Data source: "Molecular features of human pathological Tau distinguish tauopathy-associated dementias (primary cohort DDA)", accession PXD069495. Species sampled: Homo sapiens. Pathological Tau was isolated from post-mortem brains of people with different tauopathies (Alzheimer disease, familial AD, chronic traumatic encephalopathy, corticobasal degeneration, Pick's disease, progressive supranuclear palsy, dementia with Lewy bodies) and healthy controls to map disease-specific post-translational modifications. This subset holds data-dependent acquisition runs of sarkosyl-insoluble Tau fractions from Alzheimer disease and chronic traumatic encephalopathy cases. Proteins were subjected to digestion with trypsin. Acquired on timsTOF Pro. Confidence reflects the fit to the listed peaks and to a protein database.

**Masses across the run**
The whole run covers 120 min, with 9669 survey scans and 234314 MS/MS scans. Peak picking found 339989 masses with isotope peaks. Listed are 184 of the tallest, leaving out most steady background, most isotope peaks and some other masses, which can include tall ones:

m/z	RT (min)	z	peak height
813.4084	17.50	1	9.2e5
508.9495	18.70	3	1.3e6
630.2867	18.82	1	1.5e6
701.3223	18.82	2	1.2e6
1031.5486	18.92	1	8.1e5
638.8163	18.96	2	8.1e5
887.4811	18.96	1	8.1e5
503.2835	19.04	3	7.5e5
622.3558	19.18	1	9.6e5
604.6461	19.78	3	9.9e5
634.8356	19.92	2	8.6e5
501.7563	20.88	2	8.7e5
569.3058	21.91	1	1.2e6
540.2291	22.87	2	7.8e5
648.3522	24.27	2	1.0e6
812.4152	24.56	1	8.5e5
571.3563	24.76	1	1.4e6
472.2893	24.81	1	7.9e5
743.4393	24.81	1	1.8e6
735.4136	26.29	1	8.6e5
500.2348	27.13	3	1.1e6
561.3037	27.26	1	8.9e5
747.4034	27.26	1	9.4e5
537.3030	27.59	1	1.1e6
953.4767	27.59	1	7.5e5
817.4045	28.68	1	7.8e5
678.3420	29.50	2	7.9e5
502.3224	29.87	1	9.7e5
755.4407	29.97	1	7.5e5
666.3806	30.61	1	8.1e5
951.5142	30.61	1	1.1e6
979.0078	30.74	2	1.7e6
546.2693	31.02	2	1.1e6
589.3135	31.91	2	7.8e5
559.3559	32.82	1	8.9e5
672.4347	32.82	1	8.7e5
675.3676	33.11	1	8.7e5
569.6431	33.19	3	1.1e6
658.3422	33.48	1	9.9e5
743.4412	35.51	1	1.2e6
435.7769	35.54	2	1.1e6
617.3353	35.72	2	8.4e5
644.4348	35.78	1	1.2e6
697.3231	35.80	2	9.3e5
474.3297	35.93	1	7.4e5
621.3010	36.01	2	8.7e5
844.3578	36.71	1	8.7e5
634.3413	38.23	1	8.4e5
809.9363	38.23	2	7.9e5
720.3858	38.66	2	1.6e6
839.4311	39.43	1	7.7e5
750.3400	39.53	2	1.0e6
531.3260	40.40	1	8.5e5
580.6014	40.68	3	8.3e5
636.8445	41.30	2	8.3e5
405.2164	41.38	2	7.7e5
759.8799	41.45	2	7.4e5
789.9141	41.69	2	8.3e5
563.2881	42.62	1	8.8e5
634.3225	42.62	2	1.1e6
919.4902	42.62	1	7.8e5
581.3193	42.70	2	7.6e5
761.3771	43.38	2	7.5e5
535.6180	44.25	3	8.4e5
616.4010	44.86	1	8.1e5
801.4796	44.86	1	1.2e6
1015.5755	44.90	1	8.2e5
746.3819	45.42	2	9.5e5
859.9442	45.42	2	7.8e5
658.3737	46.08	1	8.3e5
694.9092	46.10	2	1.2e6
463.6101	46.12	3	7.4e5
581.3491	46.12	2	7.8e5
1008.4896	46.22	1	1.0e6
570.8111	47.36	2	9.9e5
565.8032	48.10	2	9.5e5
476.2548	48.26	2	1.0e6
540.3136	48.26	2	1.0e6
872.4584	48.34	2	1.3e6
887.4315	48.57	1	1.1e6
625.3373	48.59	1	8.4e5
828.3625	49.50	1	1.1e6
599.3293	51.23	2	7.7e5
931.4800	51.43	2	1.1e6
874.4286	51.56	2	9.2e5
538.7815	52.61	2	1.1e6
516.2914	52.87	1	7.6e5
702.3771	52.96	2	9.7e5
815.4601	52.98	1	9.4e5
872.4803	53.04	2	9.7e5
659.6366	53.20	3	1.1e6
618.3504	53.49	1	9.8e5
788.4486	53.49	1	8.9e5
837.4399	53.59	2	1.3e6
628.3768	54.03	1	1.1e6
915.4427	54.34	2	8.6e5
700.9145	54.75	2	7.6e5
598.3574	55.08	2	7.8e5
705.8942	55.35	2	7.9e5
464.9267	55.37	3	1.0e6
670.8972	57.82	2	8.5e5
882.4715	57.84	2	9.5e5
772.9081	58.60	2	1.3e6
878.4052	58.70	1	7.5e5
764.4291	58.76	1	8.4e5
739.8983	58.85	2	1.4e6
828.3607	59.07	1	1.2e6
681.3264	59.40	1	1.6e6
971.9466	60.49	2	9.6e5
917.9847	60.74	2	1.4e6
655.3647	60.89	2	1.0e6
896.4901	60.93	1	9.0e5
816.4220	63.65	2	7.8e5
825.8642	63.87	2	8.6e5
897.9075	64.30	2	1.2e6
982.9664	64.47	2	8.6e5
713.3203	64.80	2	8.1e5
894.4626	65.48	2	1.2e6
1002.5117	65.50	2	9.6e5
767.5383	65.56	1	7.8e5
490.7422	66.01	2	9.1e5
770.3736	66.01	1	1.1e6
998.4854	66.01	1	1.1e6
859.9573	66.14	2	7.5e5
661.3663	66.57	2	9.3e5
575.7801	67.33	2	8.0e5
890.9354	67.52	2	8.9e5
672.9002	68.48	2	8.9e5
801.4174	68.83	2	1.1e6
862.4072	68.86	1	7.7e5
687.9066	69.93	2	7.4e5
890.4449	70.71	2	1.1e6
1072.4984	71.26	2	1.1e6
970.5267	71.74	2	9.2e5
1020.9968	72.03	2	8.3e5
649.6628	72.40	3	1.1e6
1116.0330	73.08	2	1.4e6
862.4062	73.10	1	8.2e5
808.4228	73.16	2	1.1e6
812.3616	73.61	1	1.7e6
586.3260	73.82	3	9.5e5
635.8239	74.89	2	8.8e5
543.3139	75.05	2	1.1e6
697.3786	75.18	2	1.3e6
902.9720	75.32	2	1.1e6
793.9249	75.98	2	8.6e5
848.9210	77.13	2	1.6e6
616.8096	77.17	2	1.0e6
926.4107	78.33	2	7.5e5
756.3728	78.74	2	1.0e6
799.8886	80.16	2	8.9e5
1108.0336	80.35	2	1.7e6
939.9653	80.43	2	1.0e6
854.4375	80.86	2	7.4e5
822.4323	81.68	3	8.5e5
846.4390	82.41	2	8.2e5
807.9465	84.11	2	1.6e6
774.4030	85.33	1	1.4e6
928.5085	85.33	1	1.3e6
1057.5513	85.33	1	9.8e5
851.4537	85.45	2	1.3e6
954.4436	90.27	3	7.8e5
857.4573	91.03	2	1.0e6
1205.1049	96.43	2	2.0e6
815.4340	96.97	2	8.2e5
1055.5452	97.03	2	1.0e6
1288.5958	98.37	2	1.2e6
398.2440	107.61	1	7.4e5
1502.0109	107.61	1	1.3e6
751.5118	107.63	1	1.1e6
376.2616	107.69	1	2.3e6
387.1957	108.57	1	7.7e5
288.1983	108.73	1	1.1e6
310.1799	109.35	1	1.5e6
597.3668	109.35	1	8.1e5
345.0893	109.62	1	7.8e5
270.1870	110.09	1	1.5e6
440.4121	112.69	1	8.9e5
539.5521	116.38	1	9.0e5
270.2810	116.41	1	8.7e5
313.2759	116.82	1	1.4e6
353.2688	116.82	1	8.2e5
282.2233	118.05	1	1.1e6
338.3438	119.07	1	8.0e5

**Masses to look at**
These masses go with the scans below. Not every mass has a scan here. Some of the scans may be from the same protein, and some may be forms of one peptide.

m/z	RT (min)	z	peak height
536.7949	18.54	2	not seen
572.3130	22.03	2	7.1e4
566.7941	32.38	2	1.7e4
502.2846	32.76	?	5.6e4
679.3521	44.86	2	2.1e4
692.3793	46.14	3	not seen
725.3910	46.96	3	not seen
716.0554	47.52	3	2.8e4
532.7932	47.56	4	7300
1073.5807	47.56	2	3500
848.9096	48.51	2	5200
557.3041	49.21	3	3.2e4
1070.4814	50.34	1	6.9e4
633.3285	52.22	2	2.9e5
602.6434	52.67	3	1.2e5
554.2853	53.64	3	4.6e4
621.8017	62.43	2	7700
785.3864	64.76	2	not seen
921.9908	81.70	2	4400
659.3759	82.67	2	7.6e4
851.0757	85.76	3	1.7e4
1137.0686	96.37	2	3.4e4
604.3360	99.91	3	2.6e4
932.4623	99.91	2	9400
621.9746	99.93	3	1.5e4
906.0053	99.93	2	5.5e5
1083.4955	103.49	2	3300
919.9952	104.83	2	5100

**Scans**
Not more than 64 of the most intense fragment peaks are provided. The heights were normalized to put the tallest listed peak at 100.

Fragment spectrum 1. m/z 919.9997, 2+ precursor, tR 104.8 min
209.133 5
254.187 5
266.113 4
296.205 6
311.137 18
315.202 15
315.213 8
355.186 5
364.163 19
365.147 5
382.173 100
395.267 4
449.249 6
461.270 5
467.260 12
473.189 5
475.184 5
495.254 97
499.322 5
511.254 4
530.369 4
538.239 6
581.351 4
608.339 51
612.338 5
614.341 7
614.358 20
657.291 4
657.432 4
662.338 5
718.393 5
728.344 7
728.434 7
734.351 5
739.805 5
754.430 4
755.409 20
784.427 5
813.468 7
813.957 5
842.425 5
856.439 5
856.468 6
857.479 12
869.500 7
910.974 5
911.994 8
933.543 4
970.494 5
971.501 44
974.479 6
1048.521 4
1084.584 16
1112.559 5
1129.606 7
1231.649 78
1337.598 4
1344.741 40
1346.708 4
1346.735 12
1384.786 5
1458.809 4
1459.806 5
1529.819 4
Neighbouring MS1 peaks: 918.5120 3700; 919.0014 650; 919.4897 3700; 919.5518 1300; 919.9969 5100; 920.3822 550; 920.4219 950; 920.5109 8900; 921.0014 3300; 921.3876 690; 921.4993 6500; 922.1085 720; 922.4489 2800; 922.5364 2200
Ranked matches:
  (fo)-NAPAIIFIDELDAIAPK (prob. 90%)
Protein: Transitional endoplasmic reticulum ATPase (VCP, P55072)
Peak labels:
- b_3, 311.137
- y_3, 315.202
- b_4-H2O, 364.163
- b_4-NH3, 365.147
- b_4, 382.173
- PAII internal, 395.267
- a_5, 467.260
- DELD internal, 473.189
- b_5, 495.254
- y_5, 499.322
- b_6, 608.339
- y_6, 614.358
- b_7, 755.409
- y_15++, 813.468
- y_8, 856.468
- y_9, 971.501
- y_10, 1084.584
- b_10, 1112.559
- y_11, 1231.649
- y_12, 1344.741

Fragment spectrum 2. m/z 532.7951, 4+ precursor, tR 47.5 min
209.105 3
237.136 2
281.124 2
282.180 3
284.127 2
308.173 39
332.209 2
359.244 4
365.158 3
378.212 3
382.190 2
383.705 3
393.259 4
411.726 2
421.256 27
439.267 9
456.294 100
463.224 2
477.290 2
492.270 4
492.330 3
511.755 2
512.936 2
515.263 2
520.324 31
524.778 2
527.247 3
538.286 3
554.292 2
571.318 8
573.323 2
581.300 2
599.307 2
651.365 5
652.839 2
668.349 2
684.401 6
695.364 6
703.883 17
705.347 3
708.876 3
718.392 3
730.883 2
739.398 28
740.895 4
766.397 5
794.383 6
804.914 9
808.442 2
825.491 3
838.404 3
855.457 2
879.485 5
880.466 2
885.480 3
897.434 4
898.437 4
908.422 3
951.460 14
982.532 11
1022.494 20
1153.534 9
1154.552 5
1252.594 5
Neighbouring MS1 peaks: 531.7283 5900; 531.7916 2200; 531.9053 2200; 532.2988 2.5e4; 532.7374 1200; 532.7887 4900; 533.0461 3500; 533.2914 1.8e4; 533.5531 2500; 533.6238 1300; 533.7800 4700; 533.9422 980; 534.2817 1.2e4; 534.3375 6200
Ranked matches:
  AHVIVMAAT(-h2o)NRPNSIDPALR (prob. 85%)
  other (prob. 15%)
Protein: Transitional endoplasmic reticulum ATPase (VCP, P55072)
Peak labels:
- b_2, 209.105
- HV internal, 237.136
- PAL internal, 282.180
- b_3, 308.173
- y_3, 359.244
- a_4, 393.259
- b_4, 421.256
- y_4-NH3, 439.267
- y_4, 456.294
- a_5, 492.330
- b_5, 520.324
- PNSID internal, 527.247
- y_5-NH3, 554.292
- y_5, 571.318
- b_6, 651.365
- y_12++, 668.349
- y_6, 684.401
- y_13-NH3++, 695.364
- y_13++, 703.883
- y_14-NH3++, 730.883
- y_14++, 739.398
- y_15++, 804.914
- y_8, 885.480
- y_9, 982.532

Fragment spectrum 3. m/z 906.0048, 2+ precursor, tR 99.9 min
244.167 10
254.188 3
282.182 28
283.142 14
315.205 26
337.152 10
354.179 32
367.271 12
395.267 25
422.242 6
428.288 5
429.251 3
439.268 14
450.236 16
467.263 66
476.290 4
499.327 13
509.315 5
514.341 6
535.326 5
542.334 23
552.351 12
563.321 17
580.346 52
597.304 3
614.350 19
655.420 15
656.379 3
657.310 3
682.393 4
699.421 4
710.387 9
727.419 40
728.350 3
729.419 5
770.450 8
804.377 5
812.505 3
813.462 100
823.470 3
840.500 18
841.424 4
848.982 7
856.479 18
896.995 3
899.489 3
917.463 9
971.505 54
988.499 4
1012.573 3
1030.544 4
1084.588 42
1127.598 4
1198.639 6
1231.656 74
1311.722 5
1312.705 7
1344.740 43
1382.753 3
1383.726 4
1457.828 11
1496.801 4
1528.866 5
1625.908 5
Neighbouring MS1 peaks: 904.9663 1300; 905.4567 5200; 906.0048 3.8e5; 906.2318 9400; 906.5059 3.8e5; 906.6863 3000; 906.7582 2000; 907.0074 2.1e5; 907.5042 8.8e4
Compared with scan 1, the neutral mass is about 27.99 Da lighter. Shared peaks include scan 1's y_3, y_5, y_6, y_8, y_9, y_11, y_12 and y_15++. Shifted by that mass: scan 1's b_3 to 283.142, b_4 to 354.179, b_5 to 467.263, b_6 to 580.346, b_7 to 727.419.
Ranked matches:
  NAPAIIFIDELDAIAPK (prob. 99%)
Protein: Transitional endoplasmic reticulum ATPase (VCP, P55072)
Peak labels:
- y_2, 244.167
- PAI internal, 282.182
- b_3, 283.142
- y_3, 315.205
- b_4-NH3, 337.152
- b_4, 354.179
- PAII internal, 395.267
- y_4, 428.288
- a_5, 439.268
- b_5-NH3, 450.236
- b_5, 467.263
- y_5, 499.327
- PAIIF internal, 542.334
- a_6, 552.351
- b_6-NH3, 563.321
- b_6, 580.346
- y_6, 614.350
- PAIIFI internal, 655.420
- a_7, 699.421
- b_7-NH3, 710.387
- b_7, 727.419
- y_13++, 729.419
- a_8, 812.505
- y_15++, 813.462
- b_8-NH3, 823.470
- b_8, 840.500
- y_16++, 848.982
- y_8, 856.479
- precursor-H2O++, 896.995
- y_9, 971.505
- y_11, 1231.656
- y_12, 1344.740
- b_13, 1383.726
- y_13, 1457.828
- b_14, 1496.801
- y_14, 1528.866
- y_15, 1625.908

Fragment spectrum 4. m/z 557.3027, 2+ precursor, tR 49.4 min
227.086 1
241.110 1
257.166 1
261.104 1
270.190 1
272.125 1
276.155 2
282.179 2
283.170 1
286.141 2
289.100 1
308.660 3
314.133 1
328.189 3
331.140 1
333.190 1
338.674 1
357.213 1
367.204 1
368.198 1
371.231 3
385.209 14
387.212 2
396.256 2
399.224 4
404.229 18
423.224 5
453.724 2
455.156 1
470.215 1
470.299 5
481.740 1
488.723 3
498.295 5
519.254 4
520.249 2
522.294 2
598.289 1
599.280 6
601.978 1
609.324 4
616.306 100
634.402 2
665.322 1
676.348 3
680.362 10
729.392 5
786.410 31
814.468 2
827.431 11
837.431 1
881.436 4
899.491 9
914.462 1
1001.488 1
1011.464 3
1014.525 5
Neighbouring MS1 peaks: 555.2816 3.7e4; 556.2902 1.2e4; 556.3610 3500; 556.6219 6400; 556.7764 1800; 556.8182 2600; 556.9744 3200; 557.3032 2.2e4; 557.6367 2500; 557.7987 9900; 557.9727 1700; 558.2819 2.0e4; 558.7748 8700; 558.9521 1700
Ranked matches:
  VDIGIPDATGR (prob. 99%)
Protein: Transitional endoplasmic reticulum ATPase (VCP, P55072)
Peak labels:
- DIG internal, 286.141
- y_6++, 308.660
- b_3, 328.189
- y_3, 333.190
- a_4, 357.213
- b_4-H2O, 367.204
- b_4, 385.209
- DIGI internal, 399.224
- y_4, 404.229
- a_5, 470.299
- b_5, 498.295
- y_5, 519.254
- y_6-H2O, 598.289
- y_6-NH3, 599.280
- y_6, 616.306
- y_7, 729.392
- y_8, 786.410
- y_9, 899.491
- y_10, 1014.525

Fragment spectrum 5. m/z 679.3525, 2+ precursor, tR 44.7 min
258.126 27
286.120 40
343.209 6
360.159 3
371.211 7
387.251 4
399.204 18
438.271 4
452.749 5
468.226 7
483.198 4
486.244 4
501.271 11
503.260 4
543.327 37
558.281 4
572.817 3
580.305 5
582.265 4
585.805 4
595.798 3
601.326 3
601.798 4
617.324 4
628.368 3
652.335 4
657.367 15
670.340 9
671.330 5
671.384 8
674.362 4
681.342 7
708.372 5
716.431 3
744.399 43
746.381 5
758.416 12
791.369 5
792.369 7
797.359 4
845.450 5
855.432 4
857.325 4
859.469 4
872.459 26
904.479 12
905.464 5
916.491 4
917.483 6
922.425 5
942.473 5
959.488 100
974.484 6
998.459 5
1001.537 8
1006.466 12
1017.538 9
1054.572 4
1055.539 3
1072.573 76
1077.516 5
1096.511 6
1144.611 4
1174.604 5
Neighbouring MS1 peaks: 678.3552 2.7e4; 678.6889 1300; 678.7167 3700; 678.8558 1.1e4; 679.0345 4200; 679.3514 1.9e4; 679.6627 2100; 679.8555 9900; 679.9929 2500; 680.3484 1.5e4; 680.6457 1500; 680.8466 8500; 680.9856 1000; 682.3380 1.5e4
Ranked matches:
  (fo)-WALSQSNPSALR (prob. 85%)
  other (prob. 15%)
Protein: Transitional endoplasmic reticulum ATPase (VCP, P55072)
Peak labels:
- a_2, 258.126
- b_2, 286.120
- a_3, 371.211
- b_3, 399.204
- b_4-H2O, 468.226
- y_5, 543.327
- y_6, 657.367
- precursor-H2O++, 670.340
- y_7, 744.399
- b_7-H2O, 797.359
- y_8-NH3, 855.432
- y_8, 872.459
- y_9-NH3, 942.473
- y_9, 959.488
- y_10-H2O, 1054.572
- y_10-NH3, 1055.539
- y_10, 1072.573

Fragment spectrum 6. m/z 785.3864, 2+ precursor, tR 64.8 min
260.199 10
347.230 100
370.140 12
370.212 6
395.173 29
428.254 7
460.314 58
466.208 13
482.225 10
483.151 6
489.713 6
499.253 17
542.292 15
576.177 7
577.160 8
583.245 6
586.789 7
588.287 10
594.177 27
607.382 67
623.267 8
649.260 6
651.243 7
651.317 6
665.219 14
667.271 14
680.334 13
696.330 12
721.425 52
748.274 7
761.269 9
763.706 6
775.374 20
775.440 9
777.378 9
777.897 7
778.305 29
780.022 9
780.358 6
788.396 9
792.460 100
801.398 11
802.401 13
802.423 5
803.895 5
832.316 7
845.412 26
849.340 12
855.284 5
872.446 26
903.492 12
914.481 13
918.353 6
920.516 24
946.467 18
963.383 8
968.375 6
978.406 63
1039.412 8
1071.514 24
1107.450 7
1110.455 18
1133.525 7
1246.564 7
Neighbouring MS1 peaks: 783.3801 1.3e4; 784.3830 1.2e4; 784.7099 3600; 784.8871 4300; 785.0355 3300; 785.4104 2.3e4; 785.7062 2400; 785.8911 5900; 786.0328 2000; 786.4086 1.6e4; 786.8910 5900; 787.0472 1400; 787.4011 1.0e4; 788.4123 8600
Ranked matches:
  AIANEC(triox)QANFISIK (prob. 90%)
Protein: Transitional endoplasmic reticulum ATPase (VCP, P55072)
Peak labels:
- y_2, 260.199
- y_3, 347.230
- b_4, 370.212
- y_4, 460.314
- b_5-NH3, 482.225
- b_5, 499.253
- y_5, 607.382
- y_6, 721.425
- b_7-NH3, 761.269
- y_7-NH3, 775.440
- b_7, 778.305
- y_7, 792.460
- b_8-NH3, 832.316
- b_8, 849.340
- y_8-NH3, 903.492
- y_8, 920.516
- b_9, 963.383
- y_9, 1071.514
- b_10, 1110.455

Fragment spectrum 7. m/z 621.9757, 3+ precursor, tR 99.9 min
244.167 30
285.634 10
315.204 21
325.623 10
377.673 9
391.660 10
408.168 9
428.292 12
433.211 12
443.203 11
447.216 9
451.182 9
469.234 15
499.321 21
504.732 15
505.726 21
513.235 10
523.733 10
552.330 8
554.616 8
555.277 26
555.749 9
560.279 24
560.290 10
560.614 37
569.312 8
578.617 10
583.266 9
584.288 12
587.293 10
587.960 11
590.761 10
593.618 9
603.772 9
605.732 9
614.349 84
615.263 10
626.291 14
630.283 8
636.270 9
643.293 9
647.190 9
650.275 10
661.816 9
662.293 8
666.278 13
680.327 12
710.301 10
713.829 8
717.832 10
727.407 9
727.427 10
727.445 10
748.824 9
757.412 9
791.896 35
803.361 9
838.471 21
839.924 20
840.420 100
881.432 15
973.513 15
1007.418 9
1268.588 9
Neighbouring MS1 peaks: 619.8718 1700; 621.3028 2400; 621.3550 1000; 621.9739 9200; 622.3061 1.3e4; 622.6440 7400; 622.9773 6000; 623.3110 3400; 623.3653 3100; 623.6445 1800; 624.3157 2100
Against scan 3, the neutral mass is about 52.91 Da heavier. Shared peaks include that scan's b_7, y_2, y_3, y_4, y_5 and y_6. Shifted by that mass, divided by the ion's charge: scan 3's y_15++ to 839.924.
Ranked matches:
  NAPAIIFIDELDAIAPK with an iron(III) ion in place of three protons (+52.911 Da); the site is not settled (prob. 90%)
Protein: Transitional endoplasmic reticulum ATPase (VCP, P55072)
Peak labels:
- y_2, 244.167
- y_3, 315.204
- y_4, 428.292
- y_5, 499.321
- y_15+++, 560.279
- y_15+++ isotope, 560.614
- y_6, 614.349
- b_7, 727.407
- y_7, 727.427
- y_8-H2O, 838.471
- y_15++, 839.924

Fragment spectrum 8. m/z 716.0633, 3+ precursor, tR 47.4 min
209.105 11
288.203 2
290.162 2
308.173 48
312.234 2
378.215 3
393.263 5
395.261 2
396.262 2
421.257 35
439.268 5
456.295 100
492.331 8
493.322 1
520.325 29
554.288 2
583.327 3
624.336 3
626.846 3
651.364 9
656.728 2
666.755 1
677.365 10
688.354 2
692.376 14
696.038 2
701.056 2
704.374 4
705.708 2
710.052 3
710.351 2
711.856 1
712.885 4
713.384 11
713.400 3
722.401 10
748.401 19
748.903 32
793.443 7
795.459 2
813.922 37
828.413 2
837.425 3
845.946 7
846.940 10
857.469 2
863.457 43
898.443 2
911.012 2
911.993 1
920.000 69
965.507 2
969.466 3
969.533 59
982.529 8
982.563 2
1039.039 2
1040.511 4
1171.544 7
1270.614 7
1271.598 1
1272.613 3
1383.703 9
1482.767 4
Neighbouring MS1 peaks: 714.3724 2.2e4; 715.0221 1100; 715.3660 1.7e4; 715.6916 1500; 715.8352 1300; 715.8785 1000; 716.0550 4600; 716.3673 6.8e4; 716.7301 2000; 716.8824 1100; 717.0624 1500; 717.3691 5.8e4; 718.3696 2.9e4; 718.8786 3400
Against scan 2, this peptide measures about 18.02 Da heavier. Shared peaks include that scan's b_2, b_3, b_4, b_5, b_6, y_4 and y_9. Shifted by that mass, divided by the ion's charge: scan 2's y_12++ to 677.365, y_13++ to 712.885, y_14++ to 748.401, y_15++ to 813.922.
Ranked matches:
  AHVIVMAATNRPNSIDPALR (prob. 99%)
Protein: Transitional endoplasmic reticulum ATPase (VCP, P55072)
Peak labels:
- b_2, 209.105
- y_2, 288.203
- b_3-H2O, 290.162
- b_3, 308.173
- a_4, 393.263
- b_4, 421.257
- y_4-NH3, 439.268
- y_4, 456.295
- a_5, 492.331
- b_5, 520.325
- y_5-NH3, 554.288
- y_11++, 626.846
- b_6, 651.364
- y_12++, 677.365
- y_19+++, 692.376
- y_13-NH3++, 704.374
- precursor-H2O+++, 710.052
- y_13++, 712.885
- b_7, 722.401
- y_14++, 748.401
- y_14++ isotope, 748.903
- b_8, 793.443
- y_15++, 813.922
- b_16-NH3++, 837.425
- b_16++, 845.946
- y_16++, 863.457
- y_17++, 920.000
- y_9-NH3, 965.507
- y_18++, 969.533
- y_9, 982.529

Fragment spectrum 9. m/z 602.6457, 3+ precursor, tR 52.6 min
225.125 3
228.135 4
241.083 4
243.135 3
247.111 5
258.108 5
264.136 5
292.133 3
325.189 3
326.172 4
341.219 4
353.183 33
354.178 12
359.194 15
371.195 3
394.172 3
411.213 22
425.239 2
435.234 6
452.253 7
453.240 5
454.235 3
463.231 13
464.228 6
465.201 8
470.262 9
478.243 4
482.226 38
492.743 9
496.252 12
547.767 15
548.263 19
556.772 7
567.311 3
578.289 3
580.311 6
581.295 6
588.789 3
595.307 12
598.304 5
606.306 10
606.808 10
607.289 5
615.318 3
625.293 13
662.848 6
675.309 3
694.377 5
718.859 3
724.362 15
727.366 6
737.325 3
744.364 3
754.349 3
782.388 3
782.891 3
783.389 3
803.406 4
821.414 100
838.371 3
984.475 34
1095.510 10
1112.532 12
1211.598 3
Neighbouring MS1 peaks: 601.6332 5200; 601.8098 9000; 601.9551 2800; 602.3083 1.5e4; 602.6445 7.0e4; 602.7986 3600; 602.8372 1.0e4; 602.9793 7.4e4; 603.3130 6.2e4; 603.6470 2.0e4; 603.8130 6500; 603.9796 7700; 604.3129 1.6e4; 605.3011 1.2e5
Ranked matches:
  ELQE(-h2o)LVQYPVEHPDK (prob. 80%)
  E(-h2o)LQELVQYPVEHPDK (prob. 5%)
  other (prob. 15%)
These differ only in where the modification sits.
Protein: Transitional endoplasmic reticulum ATPase (VCP, P55072)
Peak labels (first sequence):
- b_2-H2O, 225.125
- VQ internal, 228.135
- b_2, 243.135
- PVE internal, 326.172
- LVQ internal, 341.219
- b_3-H2O, 353.183
- y_3, 359.194
- b_3, 371.195
- y_7++, 411.213
- QE(-h2o)LV internal, 452.253
- PVEH internal, 463.231
- b_4-NH3, 465.201
- y_4-H2O, 478.243
- b_4, 482.226
- y_8++, 492.743
- y_4, 496.252
- y_9-H2O++, 547.767
- y_9-NH3++, 548.263
- y_9++, 556.772
- a_5, 567.311
- b_5-NH3, 578.289
- b_5, 595.307
- y_10++, 606.306
- y_10++ isotope, 606.808
- y_5-H2O, 607.289
- y_5, 625.293
- y_11++, 662.848
- PVEHPD internal, 675.309
- b_6, 694.377
- y_6, 724.362
- y_13++, 782.388
- y_13++ isotope, 782.891
- y_13++ 2nd isotope, 783.389
- y_7-H2O, 803.406
- y_7, 821.414
- y_8, 984.475
- y_9-NH3, 1095.510
- y_9, 1112.532
- y_10, 1211.598

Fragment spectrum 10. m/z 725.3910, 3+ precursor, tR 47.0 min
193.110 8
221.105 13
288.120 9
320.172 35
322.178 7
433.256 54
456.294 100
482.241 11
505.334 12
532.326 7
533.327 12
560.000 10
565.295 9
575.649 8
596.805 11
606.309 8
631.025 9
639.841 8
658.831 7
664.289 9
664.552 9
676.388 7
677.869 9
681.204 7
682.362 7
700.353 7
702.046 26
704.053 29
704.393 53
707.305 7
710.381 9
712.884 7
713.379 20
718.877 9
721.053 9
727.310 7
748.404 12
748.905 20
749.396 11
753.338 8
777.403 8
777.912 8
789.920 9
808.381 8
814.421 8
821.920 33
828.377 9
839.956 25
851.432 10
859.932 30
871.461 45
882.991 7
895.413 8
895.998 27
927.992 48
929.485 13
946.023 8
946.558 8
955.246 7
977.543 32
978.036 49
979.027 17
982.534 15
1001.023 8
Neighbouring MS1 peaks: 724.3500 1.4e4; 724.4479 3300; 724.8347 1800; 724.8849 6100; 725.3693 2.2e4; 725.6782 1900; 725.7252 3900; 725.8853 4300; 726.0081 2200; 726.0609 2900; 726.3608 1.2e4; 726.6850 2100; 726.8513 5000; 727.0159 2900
Ranked matches: no peptide assigned

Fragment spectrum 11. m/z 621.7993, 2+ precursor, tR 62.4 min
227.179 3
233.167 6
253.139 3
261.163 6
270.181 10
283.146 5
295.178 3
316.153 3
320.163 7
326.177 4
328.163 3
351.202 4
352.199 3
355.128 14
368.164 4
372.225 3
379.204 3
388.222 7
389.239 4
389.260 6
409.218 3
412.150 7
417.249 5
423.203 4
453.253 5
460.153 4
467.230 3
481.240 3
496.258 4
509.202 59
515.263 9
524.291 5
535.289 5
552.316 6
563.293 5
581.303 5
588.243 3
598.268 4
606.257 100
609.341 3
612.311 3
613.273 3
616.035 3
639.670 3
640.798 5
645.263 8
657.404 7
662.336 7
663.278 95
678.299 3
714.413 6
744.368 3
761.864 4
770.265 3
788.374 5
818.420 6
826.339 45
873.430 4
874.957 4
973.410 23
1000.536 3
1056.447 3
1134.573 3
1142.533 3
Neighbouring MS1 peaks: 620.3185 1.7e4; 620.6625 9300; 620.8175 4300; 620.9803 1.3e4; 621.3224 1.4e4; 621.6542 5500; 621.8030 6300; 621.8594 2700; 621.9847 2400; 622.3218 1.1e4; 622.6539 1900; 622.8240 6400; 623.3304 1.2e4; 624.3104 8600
Ranked matches:
  GVLFYGPPGC(triox)GK (prob. 85%)
  other (prob. 15%)
Protein: Transitional endoplasmic reticulum ATPase (VCP, P55072)
Peak labels:
- b_3, 270.181
- y_3, 355.128
- y_4, 412.150
- b_4, 417.249
- PPGC(triox)G internal, 460.153
- y_5, 509.202
- y_6, 606.257
- y_7, 663.278
- y_8, 826.339
- y_9, 973.410

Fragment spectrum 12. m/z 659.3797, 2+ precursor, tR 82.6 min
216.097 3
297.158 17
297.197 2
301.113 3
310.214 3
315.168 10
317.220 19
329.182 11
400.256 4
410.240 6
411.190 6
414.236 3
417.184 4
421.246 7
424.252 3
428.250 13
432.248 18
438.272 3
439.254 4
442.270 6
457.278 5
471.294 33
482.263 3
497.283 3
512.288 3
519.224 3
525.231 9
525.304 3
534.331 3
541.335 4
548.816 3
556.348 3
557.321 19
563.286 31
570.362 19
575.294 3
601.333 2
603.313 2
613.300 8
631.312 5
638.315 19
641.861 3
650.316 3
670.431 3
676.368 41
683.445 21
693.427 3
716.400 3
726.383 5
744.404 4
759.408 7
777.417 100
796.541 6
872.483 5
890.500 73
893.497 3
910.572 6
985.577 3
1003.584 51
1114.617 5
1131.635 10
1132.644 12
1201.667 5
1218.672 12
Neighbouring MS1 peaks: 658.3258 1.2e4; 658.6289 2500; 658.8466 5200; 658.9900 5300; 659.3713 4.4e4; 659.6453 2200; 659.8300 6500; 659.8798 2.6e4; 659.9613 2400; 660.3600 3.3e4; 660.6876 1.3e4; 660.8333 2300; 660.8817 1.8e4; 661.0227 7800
Ranked matches:
  VSQLLTLMDGLK (prob. 99%)
Protein: Transitional endoplasmic reticulum ATPase (VCP, P55072)
Peak labels:
- SQ internal, 216.097
- b_3-H2O, 297.158
- b_3, 315.168
- y_3, 317.220
- SQL internal, 329.182
- a_4, 400.256
- b_4-H2O, 410.240
- y_4-H2O, 414.236
- b_4, 428.250
- y_4, 432.248
- b_5, 541.335
- y_10-H2O++, 557.321
- y_5, 563.286
- y_11-NH3++, 601.333
- y_6, 676.368
- y_7-H2O, 759.408
- y_7, 777.417
- y_8-H2O, 872.483
- y_8, 890.500
- y_9-H2O, 985.577
- y_9, 1003.584
- y_10-NH3, 1114.617
- y_10, 1131.635
- y_10 isotope, 1132.644
- y_11, 1218.672

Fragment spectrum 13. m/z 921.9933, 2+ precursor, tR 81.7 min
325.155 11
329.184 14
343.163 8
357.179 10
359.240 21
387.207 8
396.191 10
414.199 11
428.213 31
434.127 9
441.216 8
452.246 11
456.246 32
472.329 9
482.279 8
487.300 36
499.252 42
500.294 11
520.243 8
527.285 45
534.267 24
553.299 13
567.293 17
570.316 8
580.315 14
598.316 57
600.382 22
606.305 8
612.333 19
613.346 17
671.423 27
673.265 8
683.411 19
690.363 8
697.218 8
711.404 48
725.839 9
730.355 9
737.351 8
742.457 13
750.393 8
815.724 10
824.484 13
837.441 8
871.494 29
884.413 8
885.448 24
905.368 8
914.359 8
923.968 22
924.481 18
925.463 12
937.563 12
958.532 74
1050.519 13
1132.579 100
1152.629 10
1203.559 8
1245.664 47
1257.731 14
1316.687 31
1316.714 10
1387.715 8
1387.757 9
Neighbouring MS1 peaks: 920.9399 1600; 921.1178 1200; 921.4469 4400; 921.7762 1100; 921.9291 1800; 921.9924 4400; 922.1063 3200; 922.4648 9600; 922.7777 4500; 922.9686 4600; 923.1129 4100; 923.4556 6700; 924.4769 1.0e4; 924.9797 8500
Ranked matches:
  VGADLAALC(pam)SEAALQAIR (prob. 99%)
Protein: Transitional endoplasmic reticulum ATPase (VCP, P55072)
Peak labels:
- b_4-H2O, 325.155
- b_4, 343.163
- GADL internal, 357.179
- y_3, 359.240
- b_5, 456.246
- y_4, 487.300
- b_6, 527.285
- b_7-H2O, 580.315
- b_7, 598.316
- y_5, 600.382
- y_6, 671.423
- a_8, 683.411
- b_8, 711.404
- y_7, 742.457
- y_8, 871.494
- b_9, 885.448
- y_9, 958.532
- y_10, 1132.579
- y_11, 1245.664
- y_12, 1316.687

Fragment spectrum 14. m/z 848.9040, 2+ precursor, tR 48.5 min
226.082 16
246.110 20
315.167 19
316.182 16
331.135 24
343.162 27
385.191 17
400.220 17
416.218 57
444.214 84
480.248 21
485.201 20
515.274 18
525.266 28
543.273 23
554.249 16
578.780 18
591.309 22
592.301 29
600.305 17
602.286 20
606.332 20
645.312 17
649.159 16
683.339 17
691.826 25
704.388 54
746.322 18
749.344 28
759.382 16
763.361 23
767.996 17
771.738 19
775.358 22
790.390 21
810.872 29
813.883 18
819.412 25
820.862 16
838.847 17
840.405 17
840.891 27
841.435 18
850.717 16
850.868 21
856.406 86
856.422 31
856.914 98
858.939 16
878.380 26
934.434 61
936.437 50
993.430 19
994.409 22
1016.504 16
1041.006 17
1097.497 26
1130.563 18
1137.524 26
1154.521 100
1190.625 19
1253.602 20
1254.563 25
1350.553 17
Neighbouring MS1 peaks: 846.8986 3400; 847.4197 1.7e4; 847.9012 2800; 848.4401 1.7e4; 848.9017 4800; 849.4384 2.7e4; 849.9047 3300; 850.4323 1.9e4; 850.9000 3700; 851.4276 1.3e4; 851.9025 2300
Ranked matches:
  SLNEVGYDDIGGC(pam)RK (prob. 99%)
Protein: Transitional endoplasmic reticulum ATPase (VCP, P55072)
Peak labels:
- b_3, 315.167
- NEV internal, 343.162
- a_4, 416.218
- b_4, 444.214
- b_5-H2O, 525.266
- b_5, 543.273
- y_5, 591.309
- b_6, 600.305
- y_12++, 691.826
- y_6, 704.388
- b_7-NH3, 746.322
- b_7, 763.361
- y_7, 819.412
- b_8, 878.380
- y_8, 934.434
- b_9, 993.430
- y_9, 1097.497
- y_10, 1154.521
- y_11, 1253.602

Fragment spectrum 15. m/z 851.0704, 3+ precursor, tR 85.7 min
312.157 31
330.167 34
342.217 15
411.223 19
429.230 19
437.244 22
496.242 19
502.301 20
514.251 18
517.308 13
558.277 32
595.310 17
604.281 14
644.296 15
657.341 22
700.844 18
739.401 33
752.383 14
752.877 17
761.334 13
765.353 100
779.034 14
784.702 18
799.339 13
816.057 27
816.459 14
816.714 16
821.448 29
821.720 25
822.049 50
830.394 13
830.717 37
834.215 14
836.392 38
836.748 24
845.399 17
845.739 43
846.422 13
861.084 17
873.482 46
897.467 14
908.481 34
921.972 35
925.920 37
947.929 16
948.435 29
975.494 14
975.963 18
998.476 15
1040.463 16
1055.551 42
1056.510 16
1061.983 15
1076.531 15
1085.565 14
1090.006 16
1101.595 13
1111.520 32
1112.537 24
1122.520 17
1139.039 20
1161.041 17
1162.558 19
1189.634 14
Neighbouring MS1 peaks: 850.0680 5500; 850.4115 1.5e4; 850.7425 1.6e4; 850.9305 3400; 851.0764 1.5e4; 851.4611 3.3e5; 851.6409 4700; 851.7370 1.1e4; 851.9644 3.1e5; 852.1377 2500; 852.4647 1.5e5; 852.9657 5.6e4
Ranked matches:
  ETVVEVPQVTWEDIGGLEDVKR + an iron(III) ion in place of three protons (+52.911 Da) (site open) (prob. 40%)
  other (prob. 60%)
Protein: Transitional endoplasmic reticulum ATPase (VCP, P55072), if the peptide is right
Peak labels:
- b_3-H2O, 312.157
- b_3, 330.167
- b_4-H2O, 411.223
- b_4, 429.230
- y_8++, 437.244
- y_4, 517.308
- b_5, 558.277
- b_6, 657.341
- y_7, 816.459
- precursor-NH3+++, 845.399
- precursor-NH3+++ isotope, 845.739
- y_8, 873.482
- y_16++, 947.929
- y_16++ isotope, 948.435
- y_18++, 1061.983
- y_10, 1101.595
- y_19++, 1111.520
- y_20++, 1161.041

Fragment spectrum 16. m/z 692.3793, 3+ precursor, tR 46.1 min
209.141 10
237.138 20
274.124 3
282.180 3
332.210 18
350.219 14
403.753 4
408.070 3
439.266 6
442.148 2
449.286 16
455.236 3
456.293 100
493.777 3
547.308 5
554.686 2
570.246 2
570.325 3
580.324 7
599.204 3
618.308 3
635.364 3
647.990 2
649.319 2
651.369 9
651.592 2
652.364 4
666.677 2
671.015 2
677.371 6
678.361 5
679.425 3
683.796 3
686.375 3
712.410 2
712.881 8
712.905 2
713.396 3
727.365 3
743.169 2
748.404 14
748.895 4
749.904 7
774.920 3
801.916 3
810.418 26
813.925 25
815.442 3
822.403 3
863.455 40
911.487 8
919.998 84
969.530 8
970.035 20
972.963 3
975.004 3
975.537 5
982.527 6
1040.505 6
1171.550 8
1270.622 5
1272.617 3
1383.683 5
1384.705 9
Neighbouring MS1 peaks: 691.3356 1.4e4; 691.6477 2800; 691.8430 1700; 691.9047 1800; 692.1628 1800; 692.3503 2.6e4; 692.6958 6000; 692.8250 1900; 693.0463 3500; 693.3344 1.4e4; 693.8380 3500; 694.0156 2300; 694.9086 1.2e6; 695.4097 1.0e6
Compared with scan 8, this peptide measures about 71.05 Da lighter. Recurring here: scan 8's y_9, y_12++, y_13++, y_14++, y_15++, y_16++, y_17++ and y_18++. Shifted by that mass, divided by the ion's charge: that scan's b_6 to 580.324 (b_5 here), b_16++ to 810.418 (b_15++ here).
Ranked matches:
  HVIVMAATNRPNSIDPALR (prob. 99%)
Protein: Transitional endoplasmic reticulum ATPase (VCP, P55072)
Peak labels:
- a_2, 209.141
- b_2, 237.138
- MAA internal, 274.124
- PAL internal, 282.180
- b_3-H2O, 332.210
- b_3, 350.219
- y_4-NH3, 439.266
- b_4, 449.286
- RPNS internal, 455.236
- y_4, 456.293
- b_10++, 547.308
- b_5, 580.324
- b_6, 651.369
- y_12++, 677.371
- precursor-H2O+++, 686.375
- y_13++, 712.881
- y_14++, 748.404
- b_15-NH3++, 801.916
- b_15++, 810.418
- y_15++, 813.925
- y_16++, 863.455
- y_17-NH3++, 911.487
- y_17++, 919.998
- y_18++, 969.530
- y_9, 982.527

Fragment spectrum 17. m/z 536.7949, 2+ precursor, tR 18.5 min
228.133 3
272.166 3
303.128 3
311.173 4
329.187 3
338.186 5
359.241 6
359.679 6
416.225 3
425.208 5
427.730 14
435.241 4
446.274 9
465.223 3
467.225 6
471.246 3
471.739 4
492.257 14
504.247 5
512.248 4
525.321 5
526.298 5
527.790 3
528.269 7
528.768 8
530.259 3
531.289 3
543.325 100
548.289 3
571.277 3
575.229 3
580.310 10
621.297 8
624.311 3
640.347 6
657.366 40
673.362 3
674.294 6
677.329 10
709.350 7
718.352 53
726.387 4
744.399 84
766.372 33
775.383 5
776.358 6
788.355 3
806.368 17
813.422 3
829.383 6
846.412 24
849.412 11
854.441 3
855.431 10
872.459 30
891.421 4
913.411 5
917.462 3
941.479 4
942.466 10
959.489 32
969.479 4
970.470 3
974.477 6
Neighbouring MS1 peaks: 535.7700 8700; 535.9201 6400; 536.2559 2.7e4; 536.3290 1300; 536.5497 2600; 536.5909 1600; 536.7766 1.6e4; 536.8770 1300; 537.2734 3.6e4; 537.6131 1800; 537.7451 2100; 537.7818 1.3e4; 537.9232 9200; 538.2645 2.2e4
Compared with scan 5, the neutral mass is about 285.12 Da lighter. Shared peaks include scan 5's y_5, y_6, y_7, y_8 and y_9.
Ranked matches:
  LSQSNPSALR (prob. 99%)
Protein: Transitional endoplasmic reticulum ATPase (VCP, P55072)
Peak labels:
- y_5++, 272.166
- SQS internal, 303.128
- b_3-H2O, 311.173
- b_3, 329.187
- y_3, 359.241
- y_8-H2O++, 427.730
- y_4, 446.274
- y_9-H2O++, 471.246
- y_9-NH3++, 471.739
- b_5-H2O, 512.248
- y_5-H2O, 525.321
- y_5-NH3, 526.298
- precursor-H2O++, 527.790
- b_5, 530.259
- y_5, 543.325
- y_6-NH3, 640.347
- y_6, 657.366
- y_7-H2O, 726.387
- y_7, 744.399
- y_8-H2O, 854.441
- y_8-NH3, 855.431
- y_8, 872.459
- y_9-H2O, 941.479
- y_9-NH3, 942.466
- y_9, 959.489

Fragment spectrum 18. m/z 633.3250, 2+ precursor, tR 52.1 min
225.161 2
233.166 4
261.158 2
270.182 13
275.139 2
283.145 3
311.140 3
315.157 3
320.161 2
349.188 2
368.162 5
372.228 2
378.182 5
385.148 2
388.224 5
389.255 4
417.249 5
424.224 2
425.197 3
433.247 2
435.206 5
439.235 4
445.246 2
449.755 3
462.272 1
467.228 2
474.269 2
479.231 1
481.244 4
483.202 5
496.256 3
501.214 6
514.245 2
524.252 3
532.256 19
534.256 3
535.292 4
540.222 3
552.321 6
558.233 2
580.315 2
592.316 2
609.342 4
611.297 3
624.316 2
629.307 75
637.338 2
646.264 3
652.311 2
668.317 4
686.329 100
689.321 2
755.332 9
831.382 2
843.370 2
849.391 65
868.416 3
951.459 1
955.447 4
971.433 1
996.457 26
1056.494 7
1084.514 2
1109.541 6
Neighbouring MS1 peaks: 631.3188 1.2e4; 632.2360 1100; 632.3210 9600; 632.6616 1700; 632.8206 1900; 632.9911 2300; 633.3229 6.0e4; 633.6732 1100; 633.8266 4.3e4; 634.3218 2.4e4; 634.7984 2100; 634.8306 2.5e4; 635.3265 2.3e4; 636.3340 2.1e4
Compared with scan 11, this peptide measures about 23.05 Da heavier. Shared peaks include that scan's b_3 and b_4. Shifted by that mass: scan 11's y_3 to 378.182, y_4 to 435.206, y_5 to 532.256, y_6 to 629.307, y_7 to 686.329.
Ranked matches:
  GVLFYGPPGC(pam)GK (prob. 99%)
Protein: Transitional endoplasmic reticulum ATPase (VCP, P55072)
Peak labels:
- LF-CO internal, 233.166
- LF internal, 261.158
- b_3, 270.182
- FY-CO internal, 283.145
- FY internal, 311.140
- y_6++, 315.157
- FYG internal, 368.162
- y_3, 378.182
- a_4, 389.255
- b_4, 417.249
- LFY internal, 424.224
- y_8++, 425.197
- y_4, 435.206
- LFYG internal, 481.244
- PPGC(pam)G internal, 483.202
- y_5, 532.256
- a_5, 552.321
- b_5, 580.315
- a_6, 609.342
- precursor-H2O++, 624.316
- y_6, 629.307
- b_6, 637.338
- y_7, 686.329
- y_8, 849.391
- y_9, 996.457
- y_10, 1109.541

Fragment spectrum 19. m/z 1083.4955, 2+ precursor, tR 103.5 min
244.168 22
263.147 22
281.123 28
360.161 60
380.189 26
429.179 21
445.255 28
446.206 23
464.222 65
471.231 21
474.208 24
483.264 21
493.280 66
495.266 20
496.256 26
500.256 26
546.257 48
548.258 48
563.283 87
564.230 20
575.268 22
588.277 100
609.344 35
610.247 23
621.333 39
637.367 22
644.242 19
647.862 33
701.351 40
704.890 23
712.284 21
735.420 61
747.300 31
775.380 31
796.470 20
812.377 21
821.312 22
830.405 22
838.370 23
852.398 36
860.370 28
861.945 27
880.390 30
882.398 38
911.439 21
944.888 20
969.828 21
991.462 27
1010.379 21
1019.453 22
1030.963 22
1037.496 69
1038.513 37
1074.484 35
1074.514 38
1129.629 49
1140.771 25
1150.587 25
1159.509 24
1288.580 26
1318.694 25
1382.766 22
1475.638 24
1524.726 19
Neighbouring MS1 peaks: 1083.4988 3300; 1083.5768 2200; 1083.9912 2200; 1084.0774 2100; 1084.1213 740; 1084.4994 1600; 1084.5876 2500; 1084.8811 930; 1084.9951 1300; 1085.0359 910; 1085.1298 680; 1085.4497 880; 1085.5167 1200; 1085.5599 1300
Ranked matches:
  MDLIDLEDETIDAEVMNSL (prob. 99%)
Protein: Transitional endoplasmic reticulum ATPase (VCP, P55072)
Peak labels:
- b_3, 360.161
- y_4-H2O, 446.206
- y_4, 464.222
- EVMN internal, 474.208
- y_5-NH3, 546.257
- y_5, 563.283
- b_5, 588.277
- b_6, 701.351
- b_7-H2O, 812.377
- b_7, 830.405
- y_8-H2O, 860.370
- y_9, 991.462
- b_9, 1074.484
- y_10-H2O, 1074.514
- b_11, 1288.580

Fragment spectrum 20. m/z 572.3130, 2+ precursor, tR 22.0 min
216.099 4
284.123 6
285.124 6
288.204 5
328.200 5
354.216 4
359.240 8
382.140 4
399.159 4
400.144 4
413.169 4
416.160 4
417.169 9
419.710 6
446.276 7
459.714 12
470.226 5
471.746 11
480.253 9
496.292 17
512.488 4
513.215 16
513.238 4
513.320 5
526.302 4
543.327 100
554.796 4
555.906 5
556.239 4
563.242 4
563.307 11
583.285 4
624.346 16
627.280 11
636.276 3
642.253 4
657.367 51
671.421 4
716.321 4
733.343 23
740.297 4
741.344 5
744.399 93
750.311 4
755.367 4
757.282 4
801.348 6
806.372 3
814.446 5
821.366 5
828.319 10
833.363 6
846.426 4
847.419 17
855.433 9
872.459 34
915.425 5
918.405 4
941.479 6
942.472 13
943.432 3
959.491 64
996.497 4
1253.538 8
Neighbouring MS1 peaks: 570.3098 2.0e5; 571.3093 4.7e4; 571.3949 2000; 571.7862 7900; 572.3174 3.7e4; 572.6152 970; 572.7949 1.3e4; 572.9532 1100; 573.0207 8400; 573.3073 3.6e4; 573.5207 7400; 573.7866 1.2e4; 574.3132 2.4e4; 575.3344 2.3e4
Compared with scan 17, the neutral mass is about 71.04 Da heavier. The peaks in common include that scan's y_3, y_4, y_5, y_6, y_7, y_8 and y_9.
Ranked matches:
  ALSQSNPSALR (prob. 99%)
Protein: Transitional endoplasmic reticulum ATPase (VCP, P55072)
Peak labels:
- SQ internal, 216.099
- y_2, 288.204
- y_3, 359.240
- y_4, 446.276
- b_5-NH3, 470.226
- y_9++, 480.253
- y_5-NH3, 526.302
- y_5, 543.327
- precursor-H2O++, 563.307
- b_6-H2O, 583.285
- y_6, 657.367
- y_7, 744.399
- y_8-NH3, 855.433
- y_8, 872.459
- y_9-H2O, 941.479
- y_9-NH3, 942.472
- y_9, 959.491

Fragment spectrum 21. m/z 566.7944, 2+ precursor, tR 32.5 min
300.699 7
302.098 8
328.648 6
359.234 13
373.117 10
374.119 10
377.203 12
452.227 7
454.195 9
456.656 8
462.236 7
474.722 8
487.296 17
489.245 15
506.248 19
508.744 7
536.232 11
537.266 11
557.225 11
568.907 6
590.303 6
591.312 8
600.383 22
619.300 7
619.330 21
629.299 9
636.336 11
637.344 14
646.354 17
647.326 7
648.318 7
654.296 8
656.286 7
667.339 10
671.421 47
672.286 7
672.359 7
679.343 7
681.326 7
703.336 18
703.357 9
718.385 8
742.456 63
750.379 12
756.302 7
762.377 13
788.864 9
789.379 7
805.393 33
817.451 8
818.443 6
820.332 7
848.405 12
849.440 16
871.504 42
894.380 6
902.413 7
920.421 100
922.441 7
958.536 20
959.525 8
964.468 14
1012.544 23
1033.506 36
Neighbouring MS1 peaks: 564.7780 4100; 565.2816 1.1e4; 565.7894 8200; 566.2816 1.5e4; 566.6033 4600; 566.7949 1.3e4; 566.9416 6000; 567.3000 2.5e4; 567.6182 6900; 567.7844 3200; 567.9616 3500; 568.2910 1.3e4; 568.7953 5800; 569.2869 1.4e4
Against scan 13, this peptide measures about 710.40 Da lighter. Recurring here: that scan's y_3, y_4, y_5, y_6, y_7, y_8 and y_9.
Ranked matches:
  C(pam)SEAALQAIR (prob. 99%)
Protein: Transitional endoplasmic reticulum ATPase (VCP, P55072)
Peak labels:
- y_5++, 300.699
- y_3, 359.234
- b_3-H2O, 373.117
- y_4, 487.296
- y_5, 600.383
- y_6, 671.421
- y_7, 742.456
- y_8, 871.504
- y_9, 958.536

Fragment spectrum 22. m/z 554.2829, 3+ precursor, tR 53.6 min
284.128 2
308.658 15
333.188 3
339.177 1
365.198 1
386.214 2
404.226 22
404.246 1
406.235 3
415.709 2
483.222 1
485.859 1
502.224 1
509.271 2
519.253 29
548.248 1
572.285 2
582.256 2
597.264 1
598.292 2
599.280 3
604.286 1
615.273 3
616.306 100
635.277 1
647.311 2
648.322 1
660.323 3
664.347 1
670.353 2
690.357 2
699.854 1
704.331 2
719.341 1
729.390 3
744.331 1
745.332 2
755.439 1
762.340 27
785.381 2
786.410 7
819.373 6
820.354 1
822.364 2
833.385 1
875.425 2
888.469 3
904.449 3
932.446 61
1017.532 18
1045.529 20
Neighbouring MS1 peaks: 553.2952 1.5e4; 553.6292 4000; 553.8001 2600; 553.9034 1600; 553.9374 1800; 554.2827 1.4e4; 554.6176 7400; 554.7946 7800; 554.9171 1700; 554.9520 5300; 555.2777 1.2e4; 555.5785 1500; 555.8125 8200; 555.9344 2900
Against scan 4, the neutral mass is about 547.24 Da heavier. The peaks in common include that scan's y_3, y_4, y_5, y_6, y_6++, y_7 and y_8. Shifted by that mass: scan 4's b_3 to 875.425 (b_7 here), b_4 to 932.446 (b_8 here), b_5 to 1045.529 (b_9 here).
Ranked matches:
  FDREVDIGIPDATGR (prob. 99%)
Protein: Transitional endoplasmic reticulum ATPase (VCP, P55072)
Peak labels:
- y_6++, 308.658
- y_3, 333.188
- y_7++, 365.198
- y_4-H2O, 386.214
- y_4, 404.226
- y_5-NH3, 502.224
- y_5, 519.253
- b_4, 548.248
- y_6-H2O, 598.292
- y_6-NH3, 599.280
- y_6, 616.306
- b_5, 647.311
- y_7, 729.390
- b_6-H2O, 744.331
- b_6, 762.340
- y_8, 786.410
- b_7, 875.425
- a_8, 904.449
- b_8, 932.446
- a_9, 1017.532
- b_9, 1045.529

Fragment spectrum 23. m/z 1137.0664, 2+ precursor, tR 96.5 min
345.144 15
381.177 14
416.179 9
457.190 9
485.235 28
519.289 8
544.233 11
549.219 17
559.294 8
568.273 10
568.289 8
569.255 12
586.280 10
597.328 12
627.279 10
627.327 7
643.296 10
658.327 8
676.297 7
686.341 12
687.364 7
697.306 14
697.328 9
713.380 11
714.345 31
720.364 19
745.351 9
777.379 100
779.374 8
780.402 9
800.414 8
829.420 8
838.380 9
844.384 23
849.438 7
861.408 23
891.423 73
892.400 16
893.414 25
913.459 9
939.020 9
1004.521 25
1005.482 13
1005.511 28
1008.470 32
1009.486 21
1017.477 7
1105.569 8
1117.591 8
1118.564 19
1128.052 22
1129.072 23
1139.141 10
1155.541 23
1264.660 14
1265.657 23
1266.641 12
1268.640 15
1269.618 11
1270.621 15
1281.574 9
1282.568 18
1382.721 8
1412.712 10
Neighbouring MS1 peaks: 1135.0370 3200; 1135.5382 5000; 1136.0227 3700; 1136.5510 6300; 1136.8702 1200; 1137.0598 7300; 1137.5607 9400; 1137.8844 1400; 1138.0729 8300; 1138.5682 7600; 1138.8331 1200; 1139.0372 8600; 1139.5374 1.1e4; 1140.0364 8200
Ranked matches:
  AVANETGAFFFLIN(deam)GPEIM(ox)SK (prob. 90%)
Protein: Transitional endoplasmic reticulum ATPase (VCP, P55072)
Peak labels:
- y_3, 381.177
- ANET internal, 416.179
- b_5, 485.235
- b_6-H2O, 568.273
- b_6-NH3, 569.255
- b_6, 586.280
- b_7, 643.296
- a_8, 686.341
- b_8-NH3, 697.306
- y_7-CH4SO, 713.380
- b_8, 714.345
- y_6, 720.364
- y_7, 777.379
- y_13++, 780.402
- b_9-NH3, 844.384
- b_9, 861.408
- y_8, 892.400
- y_9, 1005.482
- b_10, 1008.470
- y_10, 1118.564
- precursor-H2O++, 1128.052
- b_11, 1155.541
- y_11, 1265.657
- b_12, 1268.640
- y_12, 1412.712

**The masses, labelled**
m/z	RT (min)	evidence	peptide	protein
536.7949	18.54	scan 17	LSQSNPSALR	VCP
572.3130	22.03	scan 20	ALSQSNPSALR	VCP
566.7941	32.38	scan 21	C(pam)SEAALQAIR	VCP
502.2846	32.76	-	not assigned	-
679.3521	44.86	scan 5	(fo)-WALSQSNPSALR	VCP
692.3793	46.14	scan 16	HVIVMAATNRPNSIDPALR	VCP
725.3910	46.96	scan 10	not assigned	-
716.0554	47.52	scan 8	AHVIVMAATNRPNSIDPALR	VCP
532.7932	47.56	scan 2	AHVIVMAAT(-h2o)NRPNSIDPALR	VCP
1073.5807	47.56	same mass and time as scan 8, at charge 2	AHVIVMAATNRPNSIDPALR	VCP
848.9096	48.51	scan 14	SLNEVGYDDIGGC(pam)RK	VCP
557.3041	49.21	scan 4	VDIGIPDATGR	VCP
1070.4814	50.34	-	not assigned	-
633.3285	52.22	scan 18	GVLFYGPPGC(pam)GK	VCP
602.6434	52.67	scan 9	ELQE(-h2o)LVQYPVEHPDK (site uncertain)	VCP
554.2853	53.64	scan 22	FDREVDIGIPDATGR	VCP
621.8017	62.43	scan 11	GVLFYGPPGC(triox)GK	VCP
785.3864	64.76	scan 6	AIANEC(triox)QANFISIK	VCP
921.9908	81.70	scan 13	VGADLAALC(pam)SEAALQAIR	VCP
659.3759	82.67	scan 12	VSQLLTLMDGLK	VCP
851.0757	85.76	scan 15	ETVVEVPQVTWEDIGGLEDVKR plus an iron(III) ion in place of three protons (+52.911 Da), site not determined (only a guess)	VCP, if the peptide is right
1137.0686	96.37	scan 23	AVANETGAFFFLIN(deam)GPEIM(ox)SK	VCP
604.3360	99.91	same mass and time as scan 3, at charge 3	NAPAIIFIDELDAIAPK	VCP
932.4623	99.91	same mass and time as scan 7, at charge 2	NAPAIIFIDELDAIAPK, carrying an iron(III) ion in place of three protons (+52.911 Da) at an undetermined site	VCP
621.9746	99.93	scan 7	NAPAIIFIDELDAIAPK with an iron(III) ion in place of three protons (+52.911 Da); the site is not settled	VCP
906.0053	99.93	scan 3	NAPAIIFIDELDAIAPK	VCP
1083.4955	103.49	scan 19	MDLIDLEDETIDAEVMNSL	VCP
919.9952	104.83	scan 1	(fo)-NAPAIIFIDELDAIAPK	VCP

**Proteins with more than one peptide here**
- Scans 1, 2, 3, 4, 5, 6, 7, 8, 9, 11, 12, 13, 14, 16, 17, 18, 19, 20, 21, 22 and 23: 17 peptides of Transitional endoplasmic reticulum ATPase (VCP, P55072). These scans cover residues 197-211, 257-277, 296-312, 325-336, 339-358, 363-377, 407-424, 427-445, 454-465, 488-502, 513-524 and 530-543 of its 806 residues. Scan 15 may belong here too.